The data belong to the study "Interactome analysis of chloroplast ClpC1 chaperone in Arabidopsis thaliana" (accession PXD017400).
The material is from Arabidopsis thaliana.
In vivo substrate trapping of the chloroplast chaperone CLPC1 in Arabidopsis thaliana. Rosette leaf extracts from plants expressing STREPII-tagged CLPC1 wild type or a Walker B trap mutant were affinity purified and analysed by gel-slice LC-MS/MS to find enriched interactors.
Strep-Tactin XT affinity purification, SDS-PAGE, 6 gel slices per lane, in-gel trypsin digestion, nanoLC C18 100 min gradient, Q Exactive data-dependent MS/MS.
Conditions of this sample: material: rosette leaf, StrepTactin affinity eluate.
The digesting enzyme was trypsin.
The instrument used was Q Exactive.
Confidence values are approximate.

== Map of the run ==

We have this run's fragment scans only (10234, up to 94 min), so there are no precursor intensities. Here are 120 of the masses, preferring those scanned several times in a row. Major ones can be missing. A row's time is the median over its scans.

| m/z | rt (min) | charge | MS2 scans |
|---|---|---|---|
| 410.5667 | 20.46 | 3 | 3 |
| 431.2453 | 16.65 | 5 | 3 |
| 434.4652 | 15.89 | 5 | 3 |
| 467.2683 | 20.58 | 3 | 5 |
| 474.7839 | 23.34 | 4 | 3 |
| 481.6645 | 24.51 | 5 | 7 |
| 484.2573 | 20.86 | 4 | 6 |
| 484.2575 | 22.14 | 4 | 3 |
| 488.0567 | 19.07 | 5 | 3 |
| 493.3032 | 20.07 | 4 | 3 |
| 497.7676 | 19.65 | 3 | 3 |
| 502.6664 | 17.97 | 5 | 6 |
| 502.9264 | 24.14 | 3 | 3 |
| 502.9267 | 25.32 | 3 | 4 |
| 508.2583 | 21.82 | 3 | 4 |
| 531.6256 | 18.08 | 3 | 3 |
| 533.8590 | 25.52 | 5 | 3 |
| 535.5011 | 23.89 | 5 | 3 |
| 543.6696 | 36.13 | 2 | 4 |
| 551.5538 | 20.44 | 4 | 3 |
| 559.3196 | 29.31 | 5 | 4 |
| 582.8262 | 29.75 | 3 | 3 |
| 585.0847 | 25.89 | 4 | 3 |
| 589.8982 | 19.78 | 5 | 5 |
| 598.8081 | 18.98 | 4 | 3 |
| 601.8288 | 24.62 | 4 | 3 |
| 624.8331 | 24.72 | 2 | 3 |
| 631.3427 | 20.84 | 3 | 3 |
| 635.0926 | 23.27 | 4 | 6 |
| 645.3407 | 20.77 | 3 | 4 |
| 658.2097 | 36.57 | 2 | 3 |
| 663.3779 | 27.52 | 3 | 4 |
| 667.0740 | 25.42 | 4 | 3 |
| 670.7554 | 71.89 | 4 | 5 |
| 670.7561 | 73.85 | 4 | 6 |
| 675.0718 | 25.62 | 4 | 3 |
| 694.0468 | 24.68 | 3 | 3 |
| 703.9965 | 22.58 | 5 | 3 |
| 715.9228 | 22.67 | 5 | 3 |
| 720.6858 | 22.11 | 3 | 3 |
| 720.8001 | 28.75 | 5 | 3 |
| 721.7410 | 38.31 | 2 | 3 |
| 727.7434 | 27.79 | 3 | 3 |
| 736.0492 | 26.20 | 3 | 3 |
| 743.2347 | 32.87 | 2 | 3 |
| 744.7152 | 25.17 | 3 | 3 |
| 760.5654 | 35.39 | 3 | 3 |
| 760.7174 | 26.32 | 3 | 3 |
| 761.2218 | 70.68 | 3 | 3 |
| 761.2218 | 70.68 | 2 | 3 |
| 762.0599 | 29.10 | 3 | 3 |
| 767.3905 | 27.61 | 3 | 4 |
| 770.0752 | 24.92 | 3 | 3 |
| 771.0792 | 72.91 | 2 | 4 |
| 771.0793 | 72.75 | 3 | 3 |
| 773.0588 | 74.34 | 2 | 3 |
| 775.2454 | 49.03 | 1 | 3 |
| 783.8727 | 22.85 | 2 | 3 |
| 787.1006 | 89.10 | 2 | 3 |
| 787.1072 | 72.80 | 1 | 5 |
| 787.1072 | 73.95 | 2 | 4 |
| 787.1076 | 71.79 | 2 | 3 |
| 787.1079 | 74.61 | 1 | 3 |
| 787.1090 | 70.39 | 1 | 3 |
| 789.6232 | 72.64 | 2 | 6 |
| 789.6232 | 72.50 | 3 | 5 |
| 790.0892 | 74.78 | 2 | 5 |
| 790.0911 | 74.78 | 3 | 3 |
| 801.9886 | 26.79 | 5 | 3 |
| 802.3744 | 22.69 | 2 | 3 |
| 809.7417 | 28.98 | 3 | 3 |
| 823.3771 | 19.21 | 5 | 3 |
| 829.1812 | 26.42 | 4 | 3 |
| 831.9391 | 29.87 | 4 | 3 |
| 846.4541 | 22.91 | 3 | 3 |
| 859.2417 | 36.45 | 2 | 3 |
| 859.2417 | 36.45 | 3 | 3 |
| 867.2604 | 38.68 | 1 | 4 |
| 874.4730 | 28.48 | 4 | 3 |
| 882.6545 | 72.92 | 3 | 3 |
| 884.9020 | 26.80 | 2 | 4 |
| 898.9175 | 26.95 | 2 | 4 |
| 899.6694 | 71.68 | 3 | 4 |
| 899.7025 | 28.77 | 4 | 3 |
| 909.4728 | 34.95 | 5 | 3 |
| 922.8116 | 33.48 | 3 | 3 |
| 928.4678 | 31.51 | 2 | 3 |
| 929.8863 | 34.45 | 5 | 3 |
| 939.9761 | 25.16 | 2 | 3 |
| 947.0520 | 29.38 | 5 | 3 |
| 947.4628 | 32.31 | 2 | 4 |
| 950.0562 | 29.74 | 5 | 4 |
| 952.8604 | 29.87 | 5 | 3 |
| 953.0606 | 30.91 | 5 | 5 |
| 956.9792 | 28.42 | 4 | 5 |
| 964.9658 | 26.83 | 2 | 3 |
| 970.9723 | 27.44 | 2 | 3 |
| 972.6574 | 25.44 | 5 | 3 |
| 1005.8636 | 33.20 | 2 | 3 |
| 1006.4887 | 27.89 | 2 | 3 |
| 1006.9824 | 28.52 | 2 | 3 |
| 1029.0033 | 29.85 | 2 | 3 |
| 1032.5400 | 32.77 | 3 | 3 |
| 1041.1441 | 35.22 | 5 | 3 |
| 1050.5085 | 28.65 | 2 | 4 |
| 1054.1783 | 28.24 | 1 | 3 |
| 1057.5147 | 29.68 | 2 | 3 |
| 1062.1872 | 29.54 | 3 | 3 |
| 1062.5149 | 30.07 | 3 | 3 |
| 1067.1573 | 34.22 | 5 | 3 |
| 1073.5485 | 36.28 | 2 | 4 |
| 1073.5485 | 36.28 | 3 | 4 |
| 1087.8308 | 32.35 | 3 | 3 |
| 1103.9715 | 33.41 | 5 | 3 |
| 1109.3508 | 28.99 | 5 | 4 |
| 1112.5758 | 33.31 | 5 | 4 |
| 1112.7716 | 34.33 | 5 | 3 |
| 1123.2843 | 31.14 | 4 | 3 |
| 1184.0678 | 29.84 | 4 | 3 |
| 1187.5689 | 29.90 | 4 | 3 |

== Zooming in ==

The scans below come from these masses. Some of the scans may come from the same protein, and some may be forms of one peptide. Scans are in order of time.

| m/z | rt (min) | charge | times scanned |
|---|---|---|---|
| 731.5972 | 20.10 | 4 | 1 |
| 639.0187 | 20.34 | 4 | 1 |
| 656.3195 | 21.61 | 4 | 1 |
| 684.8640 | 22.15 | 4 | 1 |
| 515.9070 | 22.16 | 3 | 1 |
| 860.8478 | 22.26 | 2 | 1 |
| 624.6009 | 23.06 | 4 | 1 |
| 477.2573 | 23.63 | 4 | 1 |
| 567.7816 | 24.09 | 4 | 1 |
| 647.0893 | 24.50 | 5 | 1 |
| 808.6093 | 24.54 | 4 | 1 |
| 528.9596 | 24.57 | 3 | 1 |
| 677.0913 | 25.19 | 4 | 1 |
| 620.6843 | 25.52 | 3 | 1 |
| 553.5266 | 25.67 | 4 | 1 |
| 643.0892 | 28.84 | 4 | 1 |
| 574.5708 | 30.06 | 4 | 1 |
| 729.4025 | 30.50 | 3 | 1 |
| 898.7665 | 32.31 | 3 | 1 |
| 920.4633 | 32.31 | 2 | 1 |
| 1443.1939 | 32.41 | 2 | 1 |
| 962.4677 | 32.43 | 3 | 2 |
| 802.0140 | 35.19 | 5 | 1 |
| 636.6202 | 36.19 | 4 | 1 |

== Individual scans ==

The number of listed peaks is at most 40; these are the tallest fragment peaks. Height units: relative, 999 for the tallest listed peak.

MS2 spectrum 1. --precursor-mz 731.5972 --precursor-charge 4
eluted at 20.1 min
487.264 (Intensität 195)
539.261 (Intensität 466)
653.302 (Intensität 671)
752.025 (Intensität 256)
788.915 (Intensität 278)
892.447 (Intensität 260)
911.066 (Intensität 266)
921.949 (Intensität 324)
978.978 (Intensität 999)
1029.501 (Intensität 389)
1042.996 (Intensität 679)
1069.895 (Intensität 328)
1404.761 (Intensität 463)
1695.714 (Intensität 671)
Ranked matches:
#1 LSWGRSPNKQWRSDSGNQWNGGYSR	60%
Fragment ions: b17++ 978.978, b18++ 1042.996, y6+ 653.302, y5+ 539.261, b16++ 921.949

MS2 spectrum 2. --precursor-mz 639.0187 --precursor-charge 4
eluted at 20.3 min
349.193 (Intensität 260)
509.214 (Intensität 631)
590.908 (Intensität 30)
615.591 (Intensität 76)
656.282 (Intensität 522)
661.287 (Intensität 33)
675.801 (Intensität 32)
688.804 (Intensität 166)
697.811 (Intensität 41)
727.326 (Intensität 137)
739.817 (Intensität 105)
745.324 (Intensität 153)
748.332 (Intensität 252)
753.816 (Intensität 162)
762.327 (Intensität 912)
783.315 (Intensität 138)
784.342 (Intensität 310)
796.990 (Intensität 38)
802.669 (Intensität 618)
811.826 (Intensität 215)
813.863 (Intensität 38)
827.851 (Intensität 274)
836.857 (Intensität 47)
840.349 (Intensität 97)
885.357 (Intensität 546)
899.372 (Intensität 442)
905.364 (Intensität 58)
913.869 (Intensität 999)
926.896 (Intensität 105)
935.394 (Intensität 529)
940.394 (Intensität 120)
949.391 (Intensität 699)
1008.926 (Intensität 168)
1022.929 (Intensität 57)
Ranked matches:
#1 FGDENERSRAMTEMN[Deamidated]GAFC[Carbamidomethyl]SSR	90%
Fragment ions: b16++ 913.869, b13++ 762.327, b17++ 949.391, y4+ 509.214, y21+++ 802.669, b15++ 885.357, b8+ 935.394, y5+ 656.282, y8+ 899.372, y7+ 784.342, b14++ 827.851, b12-H2O++ 688.804, b13-NH3++ 753.816, y19+++ 745.324, y6+ 727.326, b17-H2O++ 940.394, b16-NH3++ 905.364, b18++ 1022.929, b12++ 697.811

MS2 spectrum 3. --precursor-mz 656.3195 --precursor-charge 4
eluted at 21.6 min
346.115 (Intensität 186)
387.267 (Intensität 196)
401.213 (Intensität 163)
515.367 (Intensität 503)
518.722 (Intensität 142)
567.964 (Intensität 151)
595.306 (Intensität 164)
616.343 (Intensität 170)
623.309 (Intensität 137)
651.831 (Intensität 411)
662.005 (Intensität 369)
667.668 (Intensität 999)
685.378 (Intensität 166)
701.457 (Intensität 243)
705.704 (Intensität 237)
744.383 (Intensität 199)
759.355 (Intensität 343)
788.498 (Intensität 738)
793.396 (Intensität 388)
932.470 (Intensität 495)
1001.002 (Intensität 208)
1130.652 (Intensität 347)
Ranked matches:
#1 DETYLHTC[Carbamidomethyl]FSHTNEVSSVKVIR	90%
Fragment ions: y17+++ 667.668, y7+ 788.498, y4+ 515.367, y16++ 932.470, prec-H2O++++ 651.831, y20+++ 793.396, y10+ 1130.652, y6+ 701.457, y17++ 1001.002, y3+ 387.267, y11++ 616.343, y20++++ 595.306

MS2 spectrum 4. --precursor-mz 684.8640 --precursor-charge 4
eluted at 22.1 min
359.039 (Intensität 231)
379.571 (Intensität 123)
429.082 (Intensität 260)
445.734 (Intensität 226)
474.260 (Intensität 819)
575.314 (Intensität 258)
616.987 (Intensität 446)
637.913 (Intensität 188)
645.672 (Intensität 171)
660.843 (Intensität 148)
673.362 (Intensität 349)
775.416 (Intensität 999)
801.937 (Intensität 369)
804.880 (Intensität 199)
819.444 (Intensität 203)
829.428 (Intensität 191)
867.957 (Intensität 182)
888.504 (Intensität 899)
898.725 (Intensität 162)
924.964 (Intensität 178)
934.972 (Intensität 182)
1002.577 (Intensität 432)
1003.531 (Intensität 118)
Ranked matches:
#1 SSKSTKVGDIMTEENKLITVTPETK	90%
Fragment ions: b8+ 775.416, y8+ 888.504, y4+ 474.260, b17+++ 616.987, y14++ 801.937, y5+ 575.314, b9++ 445.734, b17++ 924.964, b10+ 1003.531

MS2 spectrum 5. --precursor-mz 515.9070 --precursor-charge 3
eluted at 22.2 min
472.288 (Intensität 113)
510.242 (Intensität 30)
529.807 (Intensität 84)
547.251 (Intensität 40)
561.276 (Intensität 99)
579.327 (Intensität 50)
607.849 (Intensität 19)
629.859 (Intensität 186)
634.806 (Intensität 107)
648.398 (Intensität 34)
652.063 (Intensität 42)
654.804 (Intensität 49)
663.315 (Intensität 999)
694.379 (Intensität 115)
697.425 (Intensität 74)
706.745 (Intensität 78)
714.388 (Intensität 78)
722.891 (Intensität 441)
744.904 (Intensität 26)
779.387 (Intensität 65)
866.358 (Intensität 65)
Ranked matches:
#1 GYGFVRFGDENER	90%
Fragment ions: y11++ 663.315, y10++ 634.806, y9++ 561.276, y7+ 866.358, y11-NH3++ 654.804, y4+ 547.251, prec-NH3+++ 510.242

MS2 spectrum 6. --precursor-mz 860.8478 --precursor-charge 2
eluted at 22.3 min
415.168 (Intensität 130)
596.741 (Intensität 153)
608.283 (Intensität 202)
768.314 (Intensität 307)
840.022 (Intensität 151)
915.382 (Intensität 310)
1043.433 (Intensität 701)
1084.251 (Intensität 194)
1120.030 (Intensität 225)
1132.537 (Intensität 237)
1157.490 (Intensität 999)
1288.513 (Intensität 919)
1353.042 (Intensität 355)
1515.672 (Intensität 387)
Ranked matches:
#1 AMTEMNGAFC[Carbamidomethyl]SSRQM	90%
Fragment ions: y10+ 1157.490, y11+ 1288.513, y9+ 1043.433, y7+ 915.382, y6+ 768.314, y5+ 608.283, b4-H2O+ 415.168

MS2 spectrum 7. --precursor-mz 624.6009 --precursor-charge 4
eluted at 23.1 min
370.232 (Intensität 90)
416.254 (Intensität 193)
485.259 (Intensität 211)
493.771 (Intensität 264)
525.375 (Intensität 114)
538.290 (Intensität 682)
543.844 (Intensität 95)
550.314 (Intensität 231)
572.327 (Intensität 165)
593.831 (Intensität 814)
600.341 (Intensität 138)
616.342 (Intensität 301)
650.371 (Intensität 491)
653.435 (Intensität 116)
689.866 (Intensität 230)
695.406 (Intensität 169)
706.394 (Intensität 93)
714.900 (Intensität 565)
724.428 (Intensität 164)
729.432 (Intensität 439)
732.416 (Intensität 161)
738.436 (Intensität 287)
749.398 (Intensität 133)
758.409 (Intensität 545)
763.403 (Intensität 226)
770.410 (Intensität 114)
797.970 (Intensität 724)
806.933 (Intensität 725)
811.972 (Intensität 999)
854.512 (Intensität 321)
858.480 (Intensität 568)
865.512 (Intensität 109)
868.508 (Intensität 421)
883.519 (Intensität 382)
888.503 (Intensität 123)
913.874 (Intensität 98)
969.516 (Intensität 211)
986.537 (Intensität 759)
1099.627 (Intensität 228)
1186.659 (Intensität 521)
Ranked matches:
#1 AVLKIGATEPSELSIQENAKGLAR	99%
Fragment ions: y11++ 593.831, y9+ 986.537, y15++ 806.933, y15+++ 538.290, y8+ 858.480, y13++ 714.900, y14++ 758.409, y11+ 1186.659, y12++ 650.371, y7+ 729.432, b9+ 883.519, y9++ 493.771, y10++ 550.314, y10+ 1099.627, y9-NH3++ 485.259, y9-NH3+ 969.516, y4+ 416.254, y14-H2O++ 749.398, b7+ 653.435, b5+ 525.375, b9-H2O+ 865.512

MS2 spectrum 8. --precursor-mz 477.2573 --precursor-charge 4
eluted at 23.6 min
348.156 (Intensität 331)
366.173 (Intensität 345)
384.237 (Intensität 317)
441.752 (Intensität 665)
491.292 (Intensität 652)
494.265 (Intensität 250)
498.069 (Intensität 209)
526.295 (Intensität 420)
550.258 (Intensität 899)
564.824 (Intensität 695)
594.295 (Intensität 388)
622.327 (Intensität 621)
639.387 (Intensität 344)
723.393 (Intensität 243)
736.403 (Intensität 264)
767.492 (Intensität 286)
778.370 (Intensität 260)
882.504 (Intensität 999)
Ranked matches:
#1 SPHVELDFVDKIHEIK	99%
Fragment ions: y7+ 882.504, b5+ 550.258, y9++ 564.824, y7++ 441.752, y8++ 491.292, y10++ 622.327, y4+ 526.295, int HVE 366.173, y5+ 639.387, y6++ 384.237, y6+ 767.492, b7+ 778.370

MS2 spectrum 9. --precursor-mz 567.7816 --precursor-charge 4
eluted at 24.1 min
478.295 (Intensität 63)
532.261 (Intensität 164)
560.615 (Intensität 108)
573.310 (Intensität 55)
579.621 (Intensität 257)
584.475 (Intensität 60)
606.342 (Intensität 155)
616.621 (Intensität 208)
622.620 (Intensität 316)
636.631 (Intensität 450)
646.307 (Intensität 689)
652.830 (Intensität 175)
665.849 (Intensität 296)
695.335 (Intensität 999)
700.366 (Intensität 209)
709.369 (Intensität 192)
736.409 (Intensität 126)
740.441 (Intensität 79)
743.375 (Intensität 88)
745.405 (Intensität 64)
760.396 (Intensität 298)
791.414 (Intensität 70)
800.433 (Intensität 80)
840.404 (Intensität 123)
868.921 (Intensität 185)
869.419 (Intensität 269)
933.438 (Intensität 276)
Ranked matches:
#1 AIFAEGC[Carbamidomethyl]KSVAAGMNAMDLRR	90%
Fragment ions: y19+++ 695.335, y18+++ 646.307, y17+++ 622.620, y14++ 760.396, y17++ 933.438, y16++ 13C 869.419, y16+++ 579.621, y16++ 868.921, y12++ 652.830, b10++ 532.261, y15++ 840.404, y15+++ 560.615

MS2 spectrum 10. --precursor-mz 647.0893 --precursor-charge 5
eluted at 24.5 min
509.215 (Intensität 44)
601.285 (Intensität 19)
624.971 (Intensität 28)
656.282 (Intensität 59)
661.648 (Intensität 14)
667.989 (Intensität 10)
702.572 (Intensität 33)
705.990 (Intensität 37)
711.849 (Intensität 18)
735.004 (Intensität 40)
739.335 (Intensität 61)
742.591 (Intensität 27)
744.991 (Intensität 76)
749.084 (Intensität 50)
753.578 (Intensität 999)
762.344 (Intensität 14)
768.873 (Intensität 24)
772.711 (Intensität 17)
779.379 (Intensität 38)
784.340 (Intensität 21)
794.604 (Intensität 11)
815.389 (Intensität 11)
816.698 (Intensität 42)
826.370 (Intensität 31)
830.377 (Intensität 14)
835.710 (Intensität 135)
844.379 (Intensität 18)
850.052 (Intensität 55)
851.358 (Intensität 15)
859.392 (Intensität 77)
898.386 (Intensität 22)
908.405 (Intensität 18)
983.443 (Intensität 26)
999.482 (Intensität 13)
Relative to scan 2, this peptide measures about 678.36 Da heavier. Recurring here: scan 2's y4+, y5+ and y7+.
Ranked matches:
#1 GYGFVRFGDENERSRAMTEMNGAFC[Carbamidomethyl]SSR	90%
Fragment ions: b22+++ 835.710, b23+++ 859.392, y19+++ 744.991, y5+ 656.282, y4+ 509.215, b21+++ 816.698, b19+++ 735.004, y8+ 898.386, y7+ 784.340, b24+++ 908.405, y22+++ 851.358, b9+ 999.482

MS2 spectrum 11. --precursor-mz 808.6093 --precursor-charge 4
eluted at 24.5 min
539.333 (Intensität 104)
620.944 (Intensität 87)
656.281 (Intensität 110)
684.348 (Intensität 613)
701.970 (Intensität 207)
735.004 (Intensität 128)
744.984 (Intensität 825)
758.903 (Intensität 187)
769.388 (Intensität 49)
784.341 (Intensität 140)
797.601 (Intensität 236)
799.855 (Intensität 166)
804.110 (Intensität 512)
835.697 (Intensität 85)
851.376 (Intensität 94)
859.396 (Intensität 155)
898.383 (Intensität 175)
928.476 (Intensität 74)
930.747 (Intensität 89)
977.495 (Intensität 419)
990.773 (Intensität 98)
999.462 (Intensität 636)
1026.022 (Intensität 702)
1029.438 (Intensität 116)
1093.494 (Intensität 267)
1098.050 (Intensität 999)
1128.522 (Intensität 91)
The same neutral mass as scan 10, at another charge and at about the same time. Shared peaks include scan 10's b19+++, b22+++, b23+++, y5+, y7+, y8+, y19+++ and y22+++.
Ranked matches:
#1 GYGFVRFGDENERSRAMTEMNGAFC[Carbamidomethyl]SSR	90%
Fragment ions: y19+++ 744.984, b9+ 999.462, prec-H2O++++ 804.110, b19-NH3++ 1093.494, y18+++ 701.970, y8+ 898.383, b23+++ 859.396, y7+ 784.341, b19+++ 735.004, y9+ 1029.438, y5+ 656.281, b26+++ 990.773, y22+++ 851.376, b10+ 1128.522, y16+++ 620.944, b22+++ 835.697

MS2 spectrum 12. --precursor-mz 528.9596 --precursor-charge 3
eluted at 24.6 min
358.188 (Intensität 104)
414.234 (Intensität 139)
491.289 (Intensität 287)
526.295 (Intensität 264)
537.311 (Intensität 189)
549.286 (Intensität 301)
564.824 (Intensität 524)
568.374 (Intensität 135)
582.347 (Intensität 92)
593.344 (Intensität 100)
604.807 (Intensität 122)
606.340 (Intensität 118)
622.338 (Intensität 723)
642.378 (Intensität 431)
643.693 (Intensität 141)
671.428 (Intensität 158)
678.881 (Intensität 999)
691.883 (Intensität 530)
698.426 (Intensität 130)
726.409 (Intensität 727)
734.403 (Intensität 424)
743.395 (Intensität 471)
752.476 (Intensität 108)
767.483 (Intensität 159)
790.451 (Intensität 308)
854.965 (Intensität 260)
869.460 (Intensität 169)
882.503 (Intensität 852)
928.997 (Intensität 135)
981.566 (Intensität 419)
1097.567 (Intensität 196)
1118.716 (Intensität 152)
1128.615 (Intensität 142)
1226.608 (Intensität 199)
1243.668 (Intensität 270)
Relative to scan 8, the neutral mass is about 321.14 Da lighter. Recurring here: scan 8's y4+, y6+, y7+, y8++, y9++ and y10++.
Ranked matches:
#1 VELDFVDKIHEIK	99%
Fragment ions: y11++ 678.881, y7+ 882.503, y10++ 622.338, y9++ 564.824, y12++ 743.395, y12-H2O++ 734.403, y8+ 981.566, y8++ 491.289, y10+ 1243.668, y4+ 526.295, y6+ 767.483

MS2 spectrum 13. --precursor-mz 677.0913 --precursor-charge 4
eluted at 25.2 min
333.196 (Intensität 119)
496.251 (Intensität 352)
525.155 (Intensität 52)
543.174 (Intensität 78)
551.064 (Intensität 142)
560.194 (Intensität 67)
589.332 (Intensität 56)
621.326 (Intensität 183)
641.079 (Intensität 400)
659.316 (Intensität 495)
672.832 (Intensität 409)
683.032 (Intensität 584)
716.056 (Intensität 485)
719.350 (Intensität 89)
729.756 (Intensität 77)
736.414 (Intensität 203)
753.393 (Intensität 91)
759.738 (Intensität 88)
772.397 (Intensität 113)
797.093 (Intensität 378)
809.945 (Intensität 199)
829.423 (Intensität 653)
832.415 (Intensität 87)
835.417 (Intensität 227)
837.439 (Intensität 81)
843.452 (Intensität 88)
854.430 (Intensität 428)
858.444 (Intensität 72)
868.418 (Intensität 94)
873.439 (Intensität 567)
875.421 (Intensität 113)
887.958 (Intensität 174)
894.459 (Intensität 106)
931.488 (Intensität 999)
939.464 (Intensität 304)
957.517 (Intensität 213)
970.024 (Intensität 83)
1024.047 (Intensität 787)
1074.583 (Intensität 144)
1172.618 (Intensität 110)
Ranked matches:
#1 SGGDNEVGKSGVFRQVMKGLYYGTR	99%
Fragment ions: y16++ 931.488, y18++ 1024.047, y7+ 829.423, y18+++ 683.032, y24+++ 873.439, y5+ 659.316, y19+++ 716.056, y23+++ 854.430, prec-NH3++++ 672.832, y23++++ 641.079, y21+++ 797.093, y4+ 496.251, y22+++ 835.417, y8+ 957.517, y13++ 809.945, y16+++ 621.326, y15++ 887.958, y6+ 772.397, b6-NH3+ 543.174, b6+ 560.194

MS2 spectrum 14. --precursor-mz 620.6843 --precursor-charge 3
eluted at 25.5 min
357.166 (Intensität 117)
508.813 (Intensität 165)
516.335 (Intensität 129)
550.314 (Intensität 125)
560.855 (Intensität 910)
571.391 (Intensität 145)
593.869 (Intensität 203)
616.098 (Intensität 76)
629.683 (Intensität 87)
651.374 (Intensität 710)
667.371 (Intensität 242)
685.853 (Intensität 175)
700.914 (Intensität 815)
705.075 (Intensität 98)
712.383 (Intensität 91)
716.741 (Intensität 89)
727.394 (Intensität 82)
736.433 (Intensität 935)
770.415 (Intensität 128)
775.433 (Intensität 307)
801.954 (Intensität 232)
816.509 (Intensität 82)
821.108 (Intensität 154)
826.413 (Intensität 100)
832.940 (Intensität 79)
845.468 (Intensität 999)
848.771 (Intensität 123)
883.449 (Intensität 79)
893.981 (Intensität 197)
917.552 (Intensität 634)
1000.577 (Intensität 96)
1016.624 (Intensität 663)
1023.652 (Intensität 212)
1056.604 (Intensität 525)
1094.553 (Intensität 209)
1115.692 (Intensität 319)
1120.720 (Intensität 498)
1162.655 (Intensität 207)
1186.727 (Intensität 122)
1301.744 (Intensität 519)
Ranked matches:
#1 GISMAVDAVVTNLKSKAR	99%
Fragment ions: y16++ 845.468, y14++ 736.433, y13++ 700.914, y12++ 651.374, y9+ 1016.624, y8+ 917.552, y12+ 1301.744, y10+ 1115.692, y15++ 801.954, y11++ 593.869, y9++ 508.813, y11+ 1186.727, b9-H2O+ 826.413, y7+ 816.509

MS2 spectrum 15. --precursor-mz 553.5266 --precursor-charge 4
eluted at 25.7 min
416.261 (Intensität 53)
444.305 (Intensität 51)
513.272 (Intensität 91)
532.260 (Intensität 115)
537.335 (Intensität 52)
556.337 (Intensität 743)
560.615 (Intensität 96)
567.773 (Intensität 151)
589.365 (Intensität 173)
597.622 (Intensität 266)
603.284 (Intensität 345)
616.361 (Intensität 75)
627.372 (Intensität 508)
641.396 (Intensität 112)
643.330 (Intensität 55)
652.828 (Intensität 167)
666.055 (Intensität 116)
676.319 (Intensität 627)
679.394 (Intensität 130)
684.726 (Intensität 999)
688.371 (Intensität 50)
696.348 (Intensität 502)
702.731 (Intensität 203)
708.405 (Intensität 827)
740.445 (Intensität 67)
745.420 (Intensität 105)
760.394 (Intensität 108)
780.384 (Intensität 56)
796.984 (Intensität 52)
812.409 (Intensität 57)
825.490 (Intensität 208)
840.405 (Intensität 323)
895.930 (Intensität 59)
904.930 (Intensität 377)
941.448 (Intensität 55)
Relative to scan 9, the neutral mass is about 57.02 Da lighter. Recurring here: that scan's y12++ and y14++. Shifted by that mass, divided by the ion's charge: that scan's y16++ to 840.405, y16+++ to 560.615, y17++ to 904.930, y19+++ to 676.319.
Ranked matches:
#1 AIFAEGCKSVAAGMNAMDLRR	90%
Fragment ions: y19+++ 676.319, y13++ 696.348, y17++ 904.930, y16++ 840.405, y12++ 652.828, y10++ 567.773, y9++ 532.260, y14++ 760.394, y16+++ 560.615, y17-H2O++ 895.930, y3+ 444.305

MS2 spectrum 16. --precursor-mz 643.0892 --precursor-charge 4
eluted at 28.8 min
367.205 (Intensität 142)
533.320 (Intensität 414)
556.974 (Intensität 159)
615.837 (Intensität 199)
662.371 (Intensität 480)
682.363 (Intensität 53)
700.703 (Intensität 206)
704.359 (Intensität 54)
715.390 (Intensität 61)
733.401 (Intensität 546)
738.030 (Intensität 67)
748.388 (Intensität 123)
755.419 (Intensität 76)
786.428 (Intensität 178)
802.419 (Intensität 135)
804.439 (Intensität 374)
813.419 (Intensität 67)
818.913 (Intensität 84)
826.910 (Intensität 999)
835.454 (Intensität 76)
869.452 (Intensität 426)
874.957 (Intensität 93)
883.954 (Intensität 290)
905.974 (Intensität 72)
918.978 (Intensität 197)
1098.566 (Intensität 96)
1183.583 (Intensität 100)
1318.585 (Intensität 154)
Ranked matches:
#1 [Gln->pyro-Glu]-QVMKGLYYGTRESVGLAAEMVKR	90%
Fragment ions: b15++ 826.910, y6+ 733.401, y5+ 662.371, y4+ 533.320, y7+ 804.439, y16++ 883.954, y19+++ 700.703, b17++ 918.978, y7-H2O+ 786.428, y6++ 367.205, y15++ 802.419, y16-H2O++ 874.957, y6-H2O+ 715.390

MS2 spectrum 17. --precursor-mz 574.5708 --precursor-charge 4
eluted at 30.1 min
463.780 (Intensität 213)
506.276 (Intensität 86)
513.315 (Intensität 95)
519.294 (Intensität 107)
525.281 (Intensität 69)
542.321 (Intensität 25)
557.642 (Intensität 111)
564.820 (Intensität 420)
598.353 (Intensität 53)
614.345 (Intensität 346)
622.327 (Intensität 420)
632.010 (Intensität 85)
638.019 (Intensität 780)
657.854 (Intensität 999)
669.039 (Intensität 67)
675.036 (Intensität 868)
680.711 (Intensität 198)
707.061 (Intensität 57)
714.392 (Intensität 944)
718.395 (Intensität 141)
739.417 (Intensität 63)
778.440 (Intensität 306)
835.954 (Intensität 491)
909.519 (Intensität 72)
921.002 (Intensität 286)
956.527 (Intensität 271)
Ranked matches:
#1 AALQAGIDKLADCVGLTLGPRGR	99%
Fragment ions: y13++ 657.854, y14++ 714.392, y19+++ 638.019, y16++ 835.954, y11++ 564.820, y12++ 622.327, y18+++ 614.345, y15++ 778.440, y18++ 921.002, y19++ 956.527, y9++ 463.780, y20+++ 680.711, y21+++ 718.395, y16+++ 557.642, y15+++ 519.294, y10++ 513.315, y9-NH3+ 909.519, y5-NH3+ 525.281, y7-NH3+ 739.417, y5+ 542.321

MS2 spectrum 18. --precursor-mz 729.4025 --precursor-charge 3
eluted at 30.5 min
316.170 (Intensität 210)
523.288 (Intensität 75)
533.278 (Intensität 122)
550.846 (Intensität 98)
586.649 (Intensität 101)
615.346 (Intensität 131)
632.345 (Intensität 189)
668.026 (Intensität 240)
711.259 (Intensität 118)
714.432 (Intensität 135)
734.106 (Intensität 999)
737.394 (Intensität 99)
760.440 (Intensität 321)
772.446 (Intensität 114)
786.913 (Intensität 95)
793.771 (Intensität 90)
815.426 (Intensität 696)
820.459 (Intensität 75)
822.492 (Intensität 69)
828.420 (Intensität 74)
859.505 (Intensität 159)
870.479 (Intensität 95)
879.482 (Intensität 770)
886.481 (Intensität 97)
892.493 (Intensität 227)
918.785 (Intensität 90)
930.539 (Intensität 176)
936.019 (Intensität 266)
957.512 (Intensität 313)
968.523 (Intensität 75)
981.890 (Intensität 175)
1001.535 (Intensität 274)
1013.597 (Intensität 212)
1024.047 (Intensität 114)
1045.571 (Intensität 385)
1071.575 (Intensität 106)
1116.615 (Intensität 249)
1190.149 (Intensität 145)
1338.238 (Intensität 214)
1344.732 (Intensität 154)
Ranked matches:
#1 ALMLKGVEDLADAVKVTMGPK	99%
Fragment ions: y17++ 879.482, y16++ 815.426, y10+ 1045.571, y7+ 760.440, b9+ 957.512, y19++ 1001.535, y18++ 936.019, y11+ 1116.615, y19+++ 668.026, b3+ 316.170, y6+ 632.345, y9+ 930.539, y8+ 859.505, y13+ 1344.732, y12++ 615.346, y5+ 533.278, y14++ 737.394, y17-H2O++ 870.479, y15++ 786.913, y10++ 523.288

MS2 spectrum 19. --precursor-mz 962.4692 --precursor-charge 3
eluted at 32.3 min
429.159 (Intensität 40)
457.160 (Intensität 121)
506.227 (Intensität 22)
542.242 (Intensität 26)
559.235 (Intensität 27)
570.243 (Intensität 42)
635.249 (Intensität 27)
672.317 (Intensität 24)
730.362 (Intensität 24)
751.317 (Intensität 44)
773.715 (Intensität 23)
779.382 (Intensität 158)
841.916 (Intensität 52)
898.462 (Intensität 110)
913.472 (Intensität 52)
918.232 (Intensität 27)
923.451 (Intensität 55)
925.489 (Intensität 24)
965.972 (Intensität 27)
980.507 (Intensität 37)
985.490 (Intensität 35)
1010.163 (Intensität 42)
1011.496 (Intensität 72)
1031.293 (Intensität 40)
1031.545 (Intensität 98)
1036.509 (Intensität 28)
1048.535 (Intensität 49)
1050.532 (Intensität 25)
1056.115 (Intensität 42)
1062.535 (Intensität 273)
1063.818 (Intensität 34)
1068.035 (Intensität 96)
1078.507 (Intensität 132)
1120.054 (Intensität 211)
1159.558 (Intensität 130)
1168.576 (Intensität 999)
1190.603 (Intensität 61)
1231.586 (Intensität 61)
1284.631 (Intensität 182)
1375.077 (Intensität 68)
Ranked matches:
#1 VNYEEISKDPMKFLTPEIPDDEIY	90%
Fragment ions: b9+ 1078.507, b15++ 898.462, b18++ 1068.035, b17++ 1011.496, b21++ 1231.586, y20++ 1190.603, y6+ 751.317, b4+ 506.227

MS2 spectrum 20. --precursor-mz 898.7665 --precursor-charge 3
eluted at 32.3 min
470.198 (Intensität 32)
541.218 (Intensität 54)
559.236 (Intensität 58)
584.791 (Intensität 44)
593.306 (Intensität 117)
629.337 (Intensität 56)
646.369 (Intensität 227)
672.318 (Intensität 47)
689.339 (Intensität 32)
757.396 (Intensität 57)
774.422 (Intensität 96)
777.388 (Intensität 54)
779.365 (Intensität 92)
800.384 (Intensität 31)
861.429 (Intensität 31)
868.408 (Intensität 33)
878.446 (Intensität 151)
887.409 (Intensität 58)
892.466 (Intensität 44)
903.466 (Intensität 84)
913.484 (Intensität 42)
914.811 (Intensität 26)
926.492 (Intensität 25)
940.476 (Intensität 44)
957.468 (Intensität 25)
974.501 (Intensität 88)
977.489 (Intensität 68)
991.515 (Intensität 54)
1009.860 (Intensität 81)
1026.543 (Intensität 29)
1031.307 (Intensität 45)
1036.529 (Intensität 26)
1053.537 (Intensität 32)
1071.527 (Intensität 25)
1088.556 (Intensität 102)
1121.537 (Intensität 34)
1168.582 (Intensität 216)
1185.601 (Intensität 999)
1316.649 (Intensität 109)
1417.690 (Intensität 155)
Ranked matches:
#1 SAAEEALQSFSGVTMPNAEQPFRLN	99%
Fragment ions: y10+ 1185.601, y5+ 646.369, y21++ 1168.582, y12+ 1417.690, y10++ 593.306, y11+ 1316.649, y9+ 1088.556, y6+ 774.422, y8+ 974.501, y7+ 903.466, b6+ 559.236, b9+ 887.409, y6-NH3+ 757.396, y5-NH3+ 629.337, b6-H2O+ 541.218, b7+ 672.318, y10-NH3++ 584.791, b8+ 800.384, y9-NH3+ 1071.527, y8-NH3+ 957.468

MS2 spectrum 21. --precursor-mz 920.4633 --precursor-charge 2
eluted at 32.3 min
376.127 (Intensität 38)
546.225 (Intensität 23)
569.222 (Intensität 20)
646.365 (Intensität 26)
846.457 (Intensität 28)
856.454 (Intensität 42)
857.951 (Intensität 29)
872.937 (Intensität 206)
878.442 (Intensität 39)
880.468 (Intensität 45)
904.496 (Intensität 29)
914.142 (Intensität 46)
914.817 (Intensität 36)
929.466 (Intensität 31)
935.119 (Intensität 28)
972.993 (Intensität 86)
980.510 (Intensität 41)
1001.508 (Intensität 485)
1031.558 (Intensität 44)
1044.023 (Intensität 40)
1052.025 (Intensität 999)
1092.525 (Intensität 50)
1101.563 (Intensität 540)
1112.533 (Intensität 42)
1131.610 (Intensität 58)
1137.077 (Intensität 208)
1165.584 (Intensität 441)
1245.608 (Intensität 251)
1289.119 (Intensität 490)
Ranked matches: not identified

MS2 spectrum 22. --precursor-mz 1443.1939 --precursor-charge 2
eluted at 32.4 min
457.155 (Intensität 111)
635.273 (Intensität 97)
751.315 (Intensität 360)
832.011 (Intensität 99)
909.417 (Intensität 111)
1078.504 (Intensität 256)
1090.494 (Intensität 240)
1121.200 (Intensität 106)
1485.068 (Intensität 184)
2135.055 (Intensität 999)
Ranked matches:
#1 VNYEEISKDPMKFLTPEIPDDEIY	60%
Fragment ions: b18+ 2135.055, y6+ 751.315, b9+ 1078.504, y9+ 1090.494, int PDDE 457.155, b5+ 635.273

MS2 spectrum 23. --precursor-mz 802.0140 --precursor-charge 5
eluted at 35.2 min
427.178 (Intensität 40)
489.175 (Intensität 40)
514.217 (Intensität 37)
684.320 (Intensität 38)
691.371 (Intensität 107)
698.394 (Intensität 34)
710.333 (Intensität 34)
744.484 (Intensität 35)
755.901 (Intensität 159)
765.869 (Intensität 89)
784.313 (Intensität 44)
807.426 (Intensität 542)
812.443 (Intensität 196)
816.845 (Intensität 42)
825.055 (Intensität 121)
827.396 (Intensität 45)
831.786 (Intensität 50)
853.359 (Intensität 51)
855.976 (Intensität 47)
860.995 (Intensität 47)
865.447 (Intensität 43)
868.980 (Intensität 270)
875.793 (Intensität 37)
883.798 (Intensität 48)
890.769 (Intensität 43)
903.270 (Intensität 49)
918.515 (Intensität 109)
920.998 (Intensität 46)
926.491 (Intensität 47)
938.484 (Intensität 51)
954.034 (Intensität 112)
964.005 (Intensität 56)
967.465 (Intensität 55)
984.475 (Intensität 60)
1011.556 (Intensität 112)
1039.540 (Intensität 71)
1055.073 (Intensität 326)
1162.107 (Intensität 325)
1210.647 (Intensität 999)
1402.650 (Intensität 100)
Ranked matches:
#1 ASENGPDLSIFVGDLAPDVSDAVLLETFAGRYPSVKGAK	90%
Fragment ions: y23++ 1210.647, y23+++ 807.426, y20++ 1055.073, y22++ 1162.107, y16++ 868.980, y15++ 812.443, y14++ 755.901, y19++ 1011.556, y18++ 954.034, y17++ 918.515, y13++ 691.371, b14+ 1402.650, b10+ 984.475, b9-H2O+ 853.359

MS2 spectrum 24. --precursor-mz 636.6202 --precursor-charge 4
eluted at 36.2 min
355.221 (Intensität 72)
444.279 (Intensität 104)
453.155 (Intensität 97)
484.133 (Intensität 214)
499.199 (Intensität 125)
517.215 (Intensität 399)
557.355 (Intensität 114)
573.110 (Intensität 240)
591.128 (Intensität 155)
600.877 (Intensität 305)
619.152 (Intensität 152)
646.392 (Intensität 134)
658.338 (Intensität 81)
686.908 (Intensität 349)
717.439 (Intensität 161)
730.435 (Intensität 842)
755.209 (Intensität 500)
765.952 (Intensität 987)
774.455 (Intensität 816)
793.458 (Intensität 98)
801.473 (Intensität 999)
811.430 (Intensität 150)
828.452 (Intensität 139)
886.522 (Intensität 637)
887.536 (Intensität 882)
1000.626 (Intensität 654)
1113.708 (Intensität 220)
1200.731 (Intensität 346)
Ranked matches:
#1 ADVSTIALGIAASTASIILGAGTKGKR via the M+1 peak	99%
Fragment ions: y17++ 801.473, y16++ 765.952, y9+ 887.536, y15++ 730.435, y8+ 774.455, y10+ 1000.626, y19++ 886.522, y14++ 686.908, y12+ 1200.731, y12++ 600.877, y11+ 1113.708, y7+ 717.439, b9+ 828.452, y6+ 646.392, y11++ 557.355, y9++ 444.279, b7+ 658.338

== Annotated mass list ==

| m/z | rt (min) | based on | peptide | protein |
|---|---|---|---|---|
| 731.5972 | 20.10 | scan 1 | LSWGRSPNKQWRSDSGNQWNGGYSR (uncertain) | RBP47A, if the peptide is right |
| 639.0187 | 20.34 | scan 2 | FGDENERSRAMTEMN[Deamidated]GAFC[Carbamidomethyl]SSR | RBP47A |
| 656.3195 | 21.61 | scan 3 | DETYLHTC[Carbamidomethyl]FSHTNEVSSVKVIR | RBP47A |
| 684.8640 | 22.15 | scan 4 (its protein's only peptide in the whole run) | SSKSTKVGDIMTEENKLITVTPETK | CBSX3 (rests on one peptide) |
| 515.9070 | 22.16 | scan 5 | GYGFVRFGDENER | RBP47A (or a close relative) |
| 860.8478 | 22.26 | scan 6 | AMTEMNGAFC[Carbamidomethyl]SSRQM | RBP47A |
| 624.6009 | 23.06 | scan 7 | AVLKIGATEPSELSIQENAKGLAR | FBA5 |
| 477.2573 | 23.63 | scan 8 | SPHVELDFVDKIHEIK | Emb1703 (A0A178VIL5) |
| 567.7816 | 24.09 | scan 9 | AIFAEGC[Carbamidomethyl]KSVAAGMNAMDLRR | CPN60 |
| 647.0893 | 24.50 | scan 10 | GYGFVRFGDENERSRAMTEMNGAFC[Carbamidomethyl]SSR | RBP47A |
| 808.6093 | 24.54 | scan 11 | GYGFVRFGDENERSRAMTEMNGAFC[Carbamidomethyl]SSR | RBP47A |
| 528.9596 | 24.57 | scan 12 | VELDFVDKIHEIK | Emb1703 (A0A178VIL5) |
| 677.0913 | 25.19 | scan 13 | SGGDNEVGKSGVFRQVMKGLYYGTR | hypothetical protein (A0A384KBC8) |
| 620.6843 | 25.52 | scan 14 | GISMAVDAVVTNLKSKAR | CPN60 |
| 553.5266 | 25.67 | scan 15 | AIFAEGCKSVAAGMNAMDLRR | CPN60 |
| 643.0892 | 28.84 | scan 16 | [Gln->pyro-Glu]-QVMKGLYYGTRESVGLAAEMVKR | hypothetical protein (A0A384KBC8) |
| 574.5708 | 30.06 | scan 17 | AALQAGIDKLADCVGLTLGPRGR | CPN60A1 |
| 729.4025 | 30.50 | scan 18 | ALMLKGVEDLADAVKVTMGPK | CPN60 |
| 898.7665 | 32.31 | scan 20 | SAAEEALQSFSGVTMPNAEQPFRLN | RBP47A |
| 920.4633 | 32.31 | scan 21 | unknown | - |
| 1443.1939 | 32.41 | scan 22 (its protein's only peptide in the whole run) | VNYEEISKDPMKFLTPEIPDDEIY (uncertain) | CLPP4, if the peptide is right (rests on one peptide) |
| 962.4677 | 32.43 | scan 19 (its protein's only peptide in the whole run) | VNYEEISKDPMKFLTPEIPDDEIY | CLPP4 (rests on one peptide) |
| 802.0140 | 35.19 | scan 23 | ASENGPDLSIFVGDLAPDVSDAVLLETFAGRYPSVKGAK | RBP47A |
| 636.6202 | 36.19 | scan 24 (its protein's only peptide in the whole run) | ADVSTIALGIAASTASIILGAGTKGKR via the M+1 peak | CLPP4 (rests on one peptide) |

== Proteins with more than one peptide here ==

- Scans 2, 3, 5, 6, 10, 11, 20 and 23: 7 peptides of Polyadenylate-binding protein RBP47A (RBP47A, F4I3B3). These scans cover residues 131-152, 171-195, 206-244 and 256-285 of its 445 residues. 1 of the peptides could also come from a close relative. Scan 1 may belong here too.
- Scans 8 and 12: 2 peptides of Emb1703 (AXX17_At3g56080, A0A178VIL5). These scans cover residues 337-352 of its 1123 residues.
- Scans 9, 14, 15 and 18: 3 peptides of Chaperonin CPN60, mitochondrial (CPN60, P29197). These scans cover residues 44-64 and 128-166 of its 577 residues.
- Scans 13 and 16: 2 peptides of hypothetical protein (At3g29240, A0A384KBC8). These scans cover residues 213-249 of its 317 residues.
- Scans 19 and 24: 2 peptides of ATP-dependent Clp protease proteolytic subunit 4, chloroplastic (CLPP4, Q94B60). These scans cover residues 146-172 and 269-292 of its 292 residues. Scan 22 may belong here too.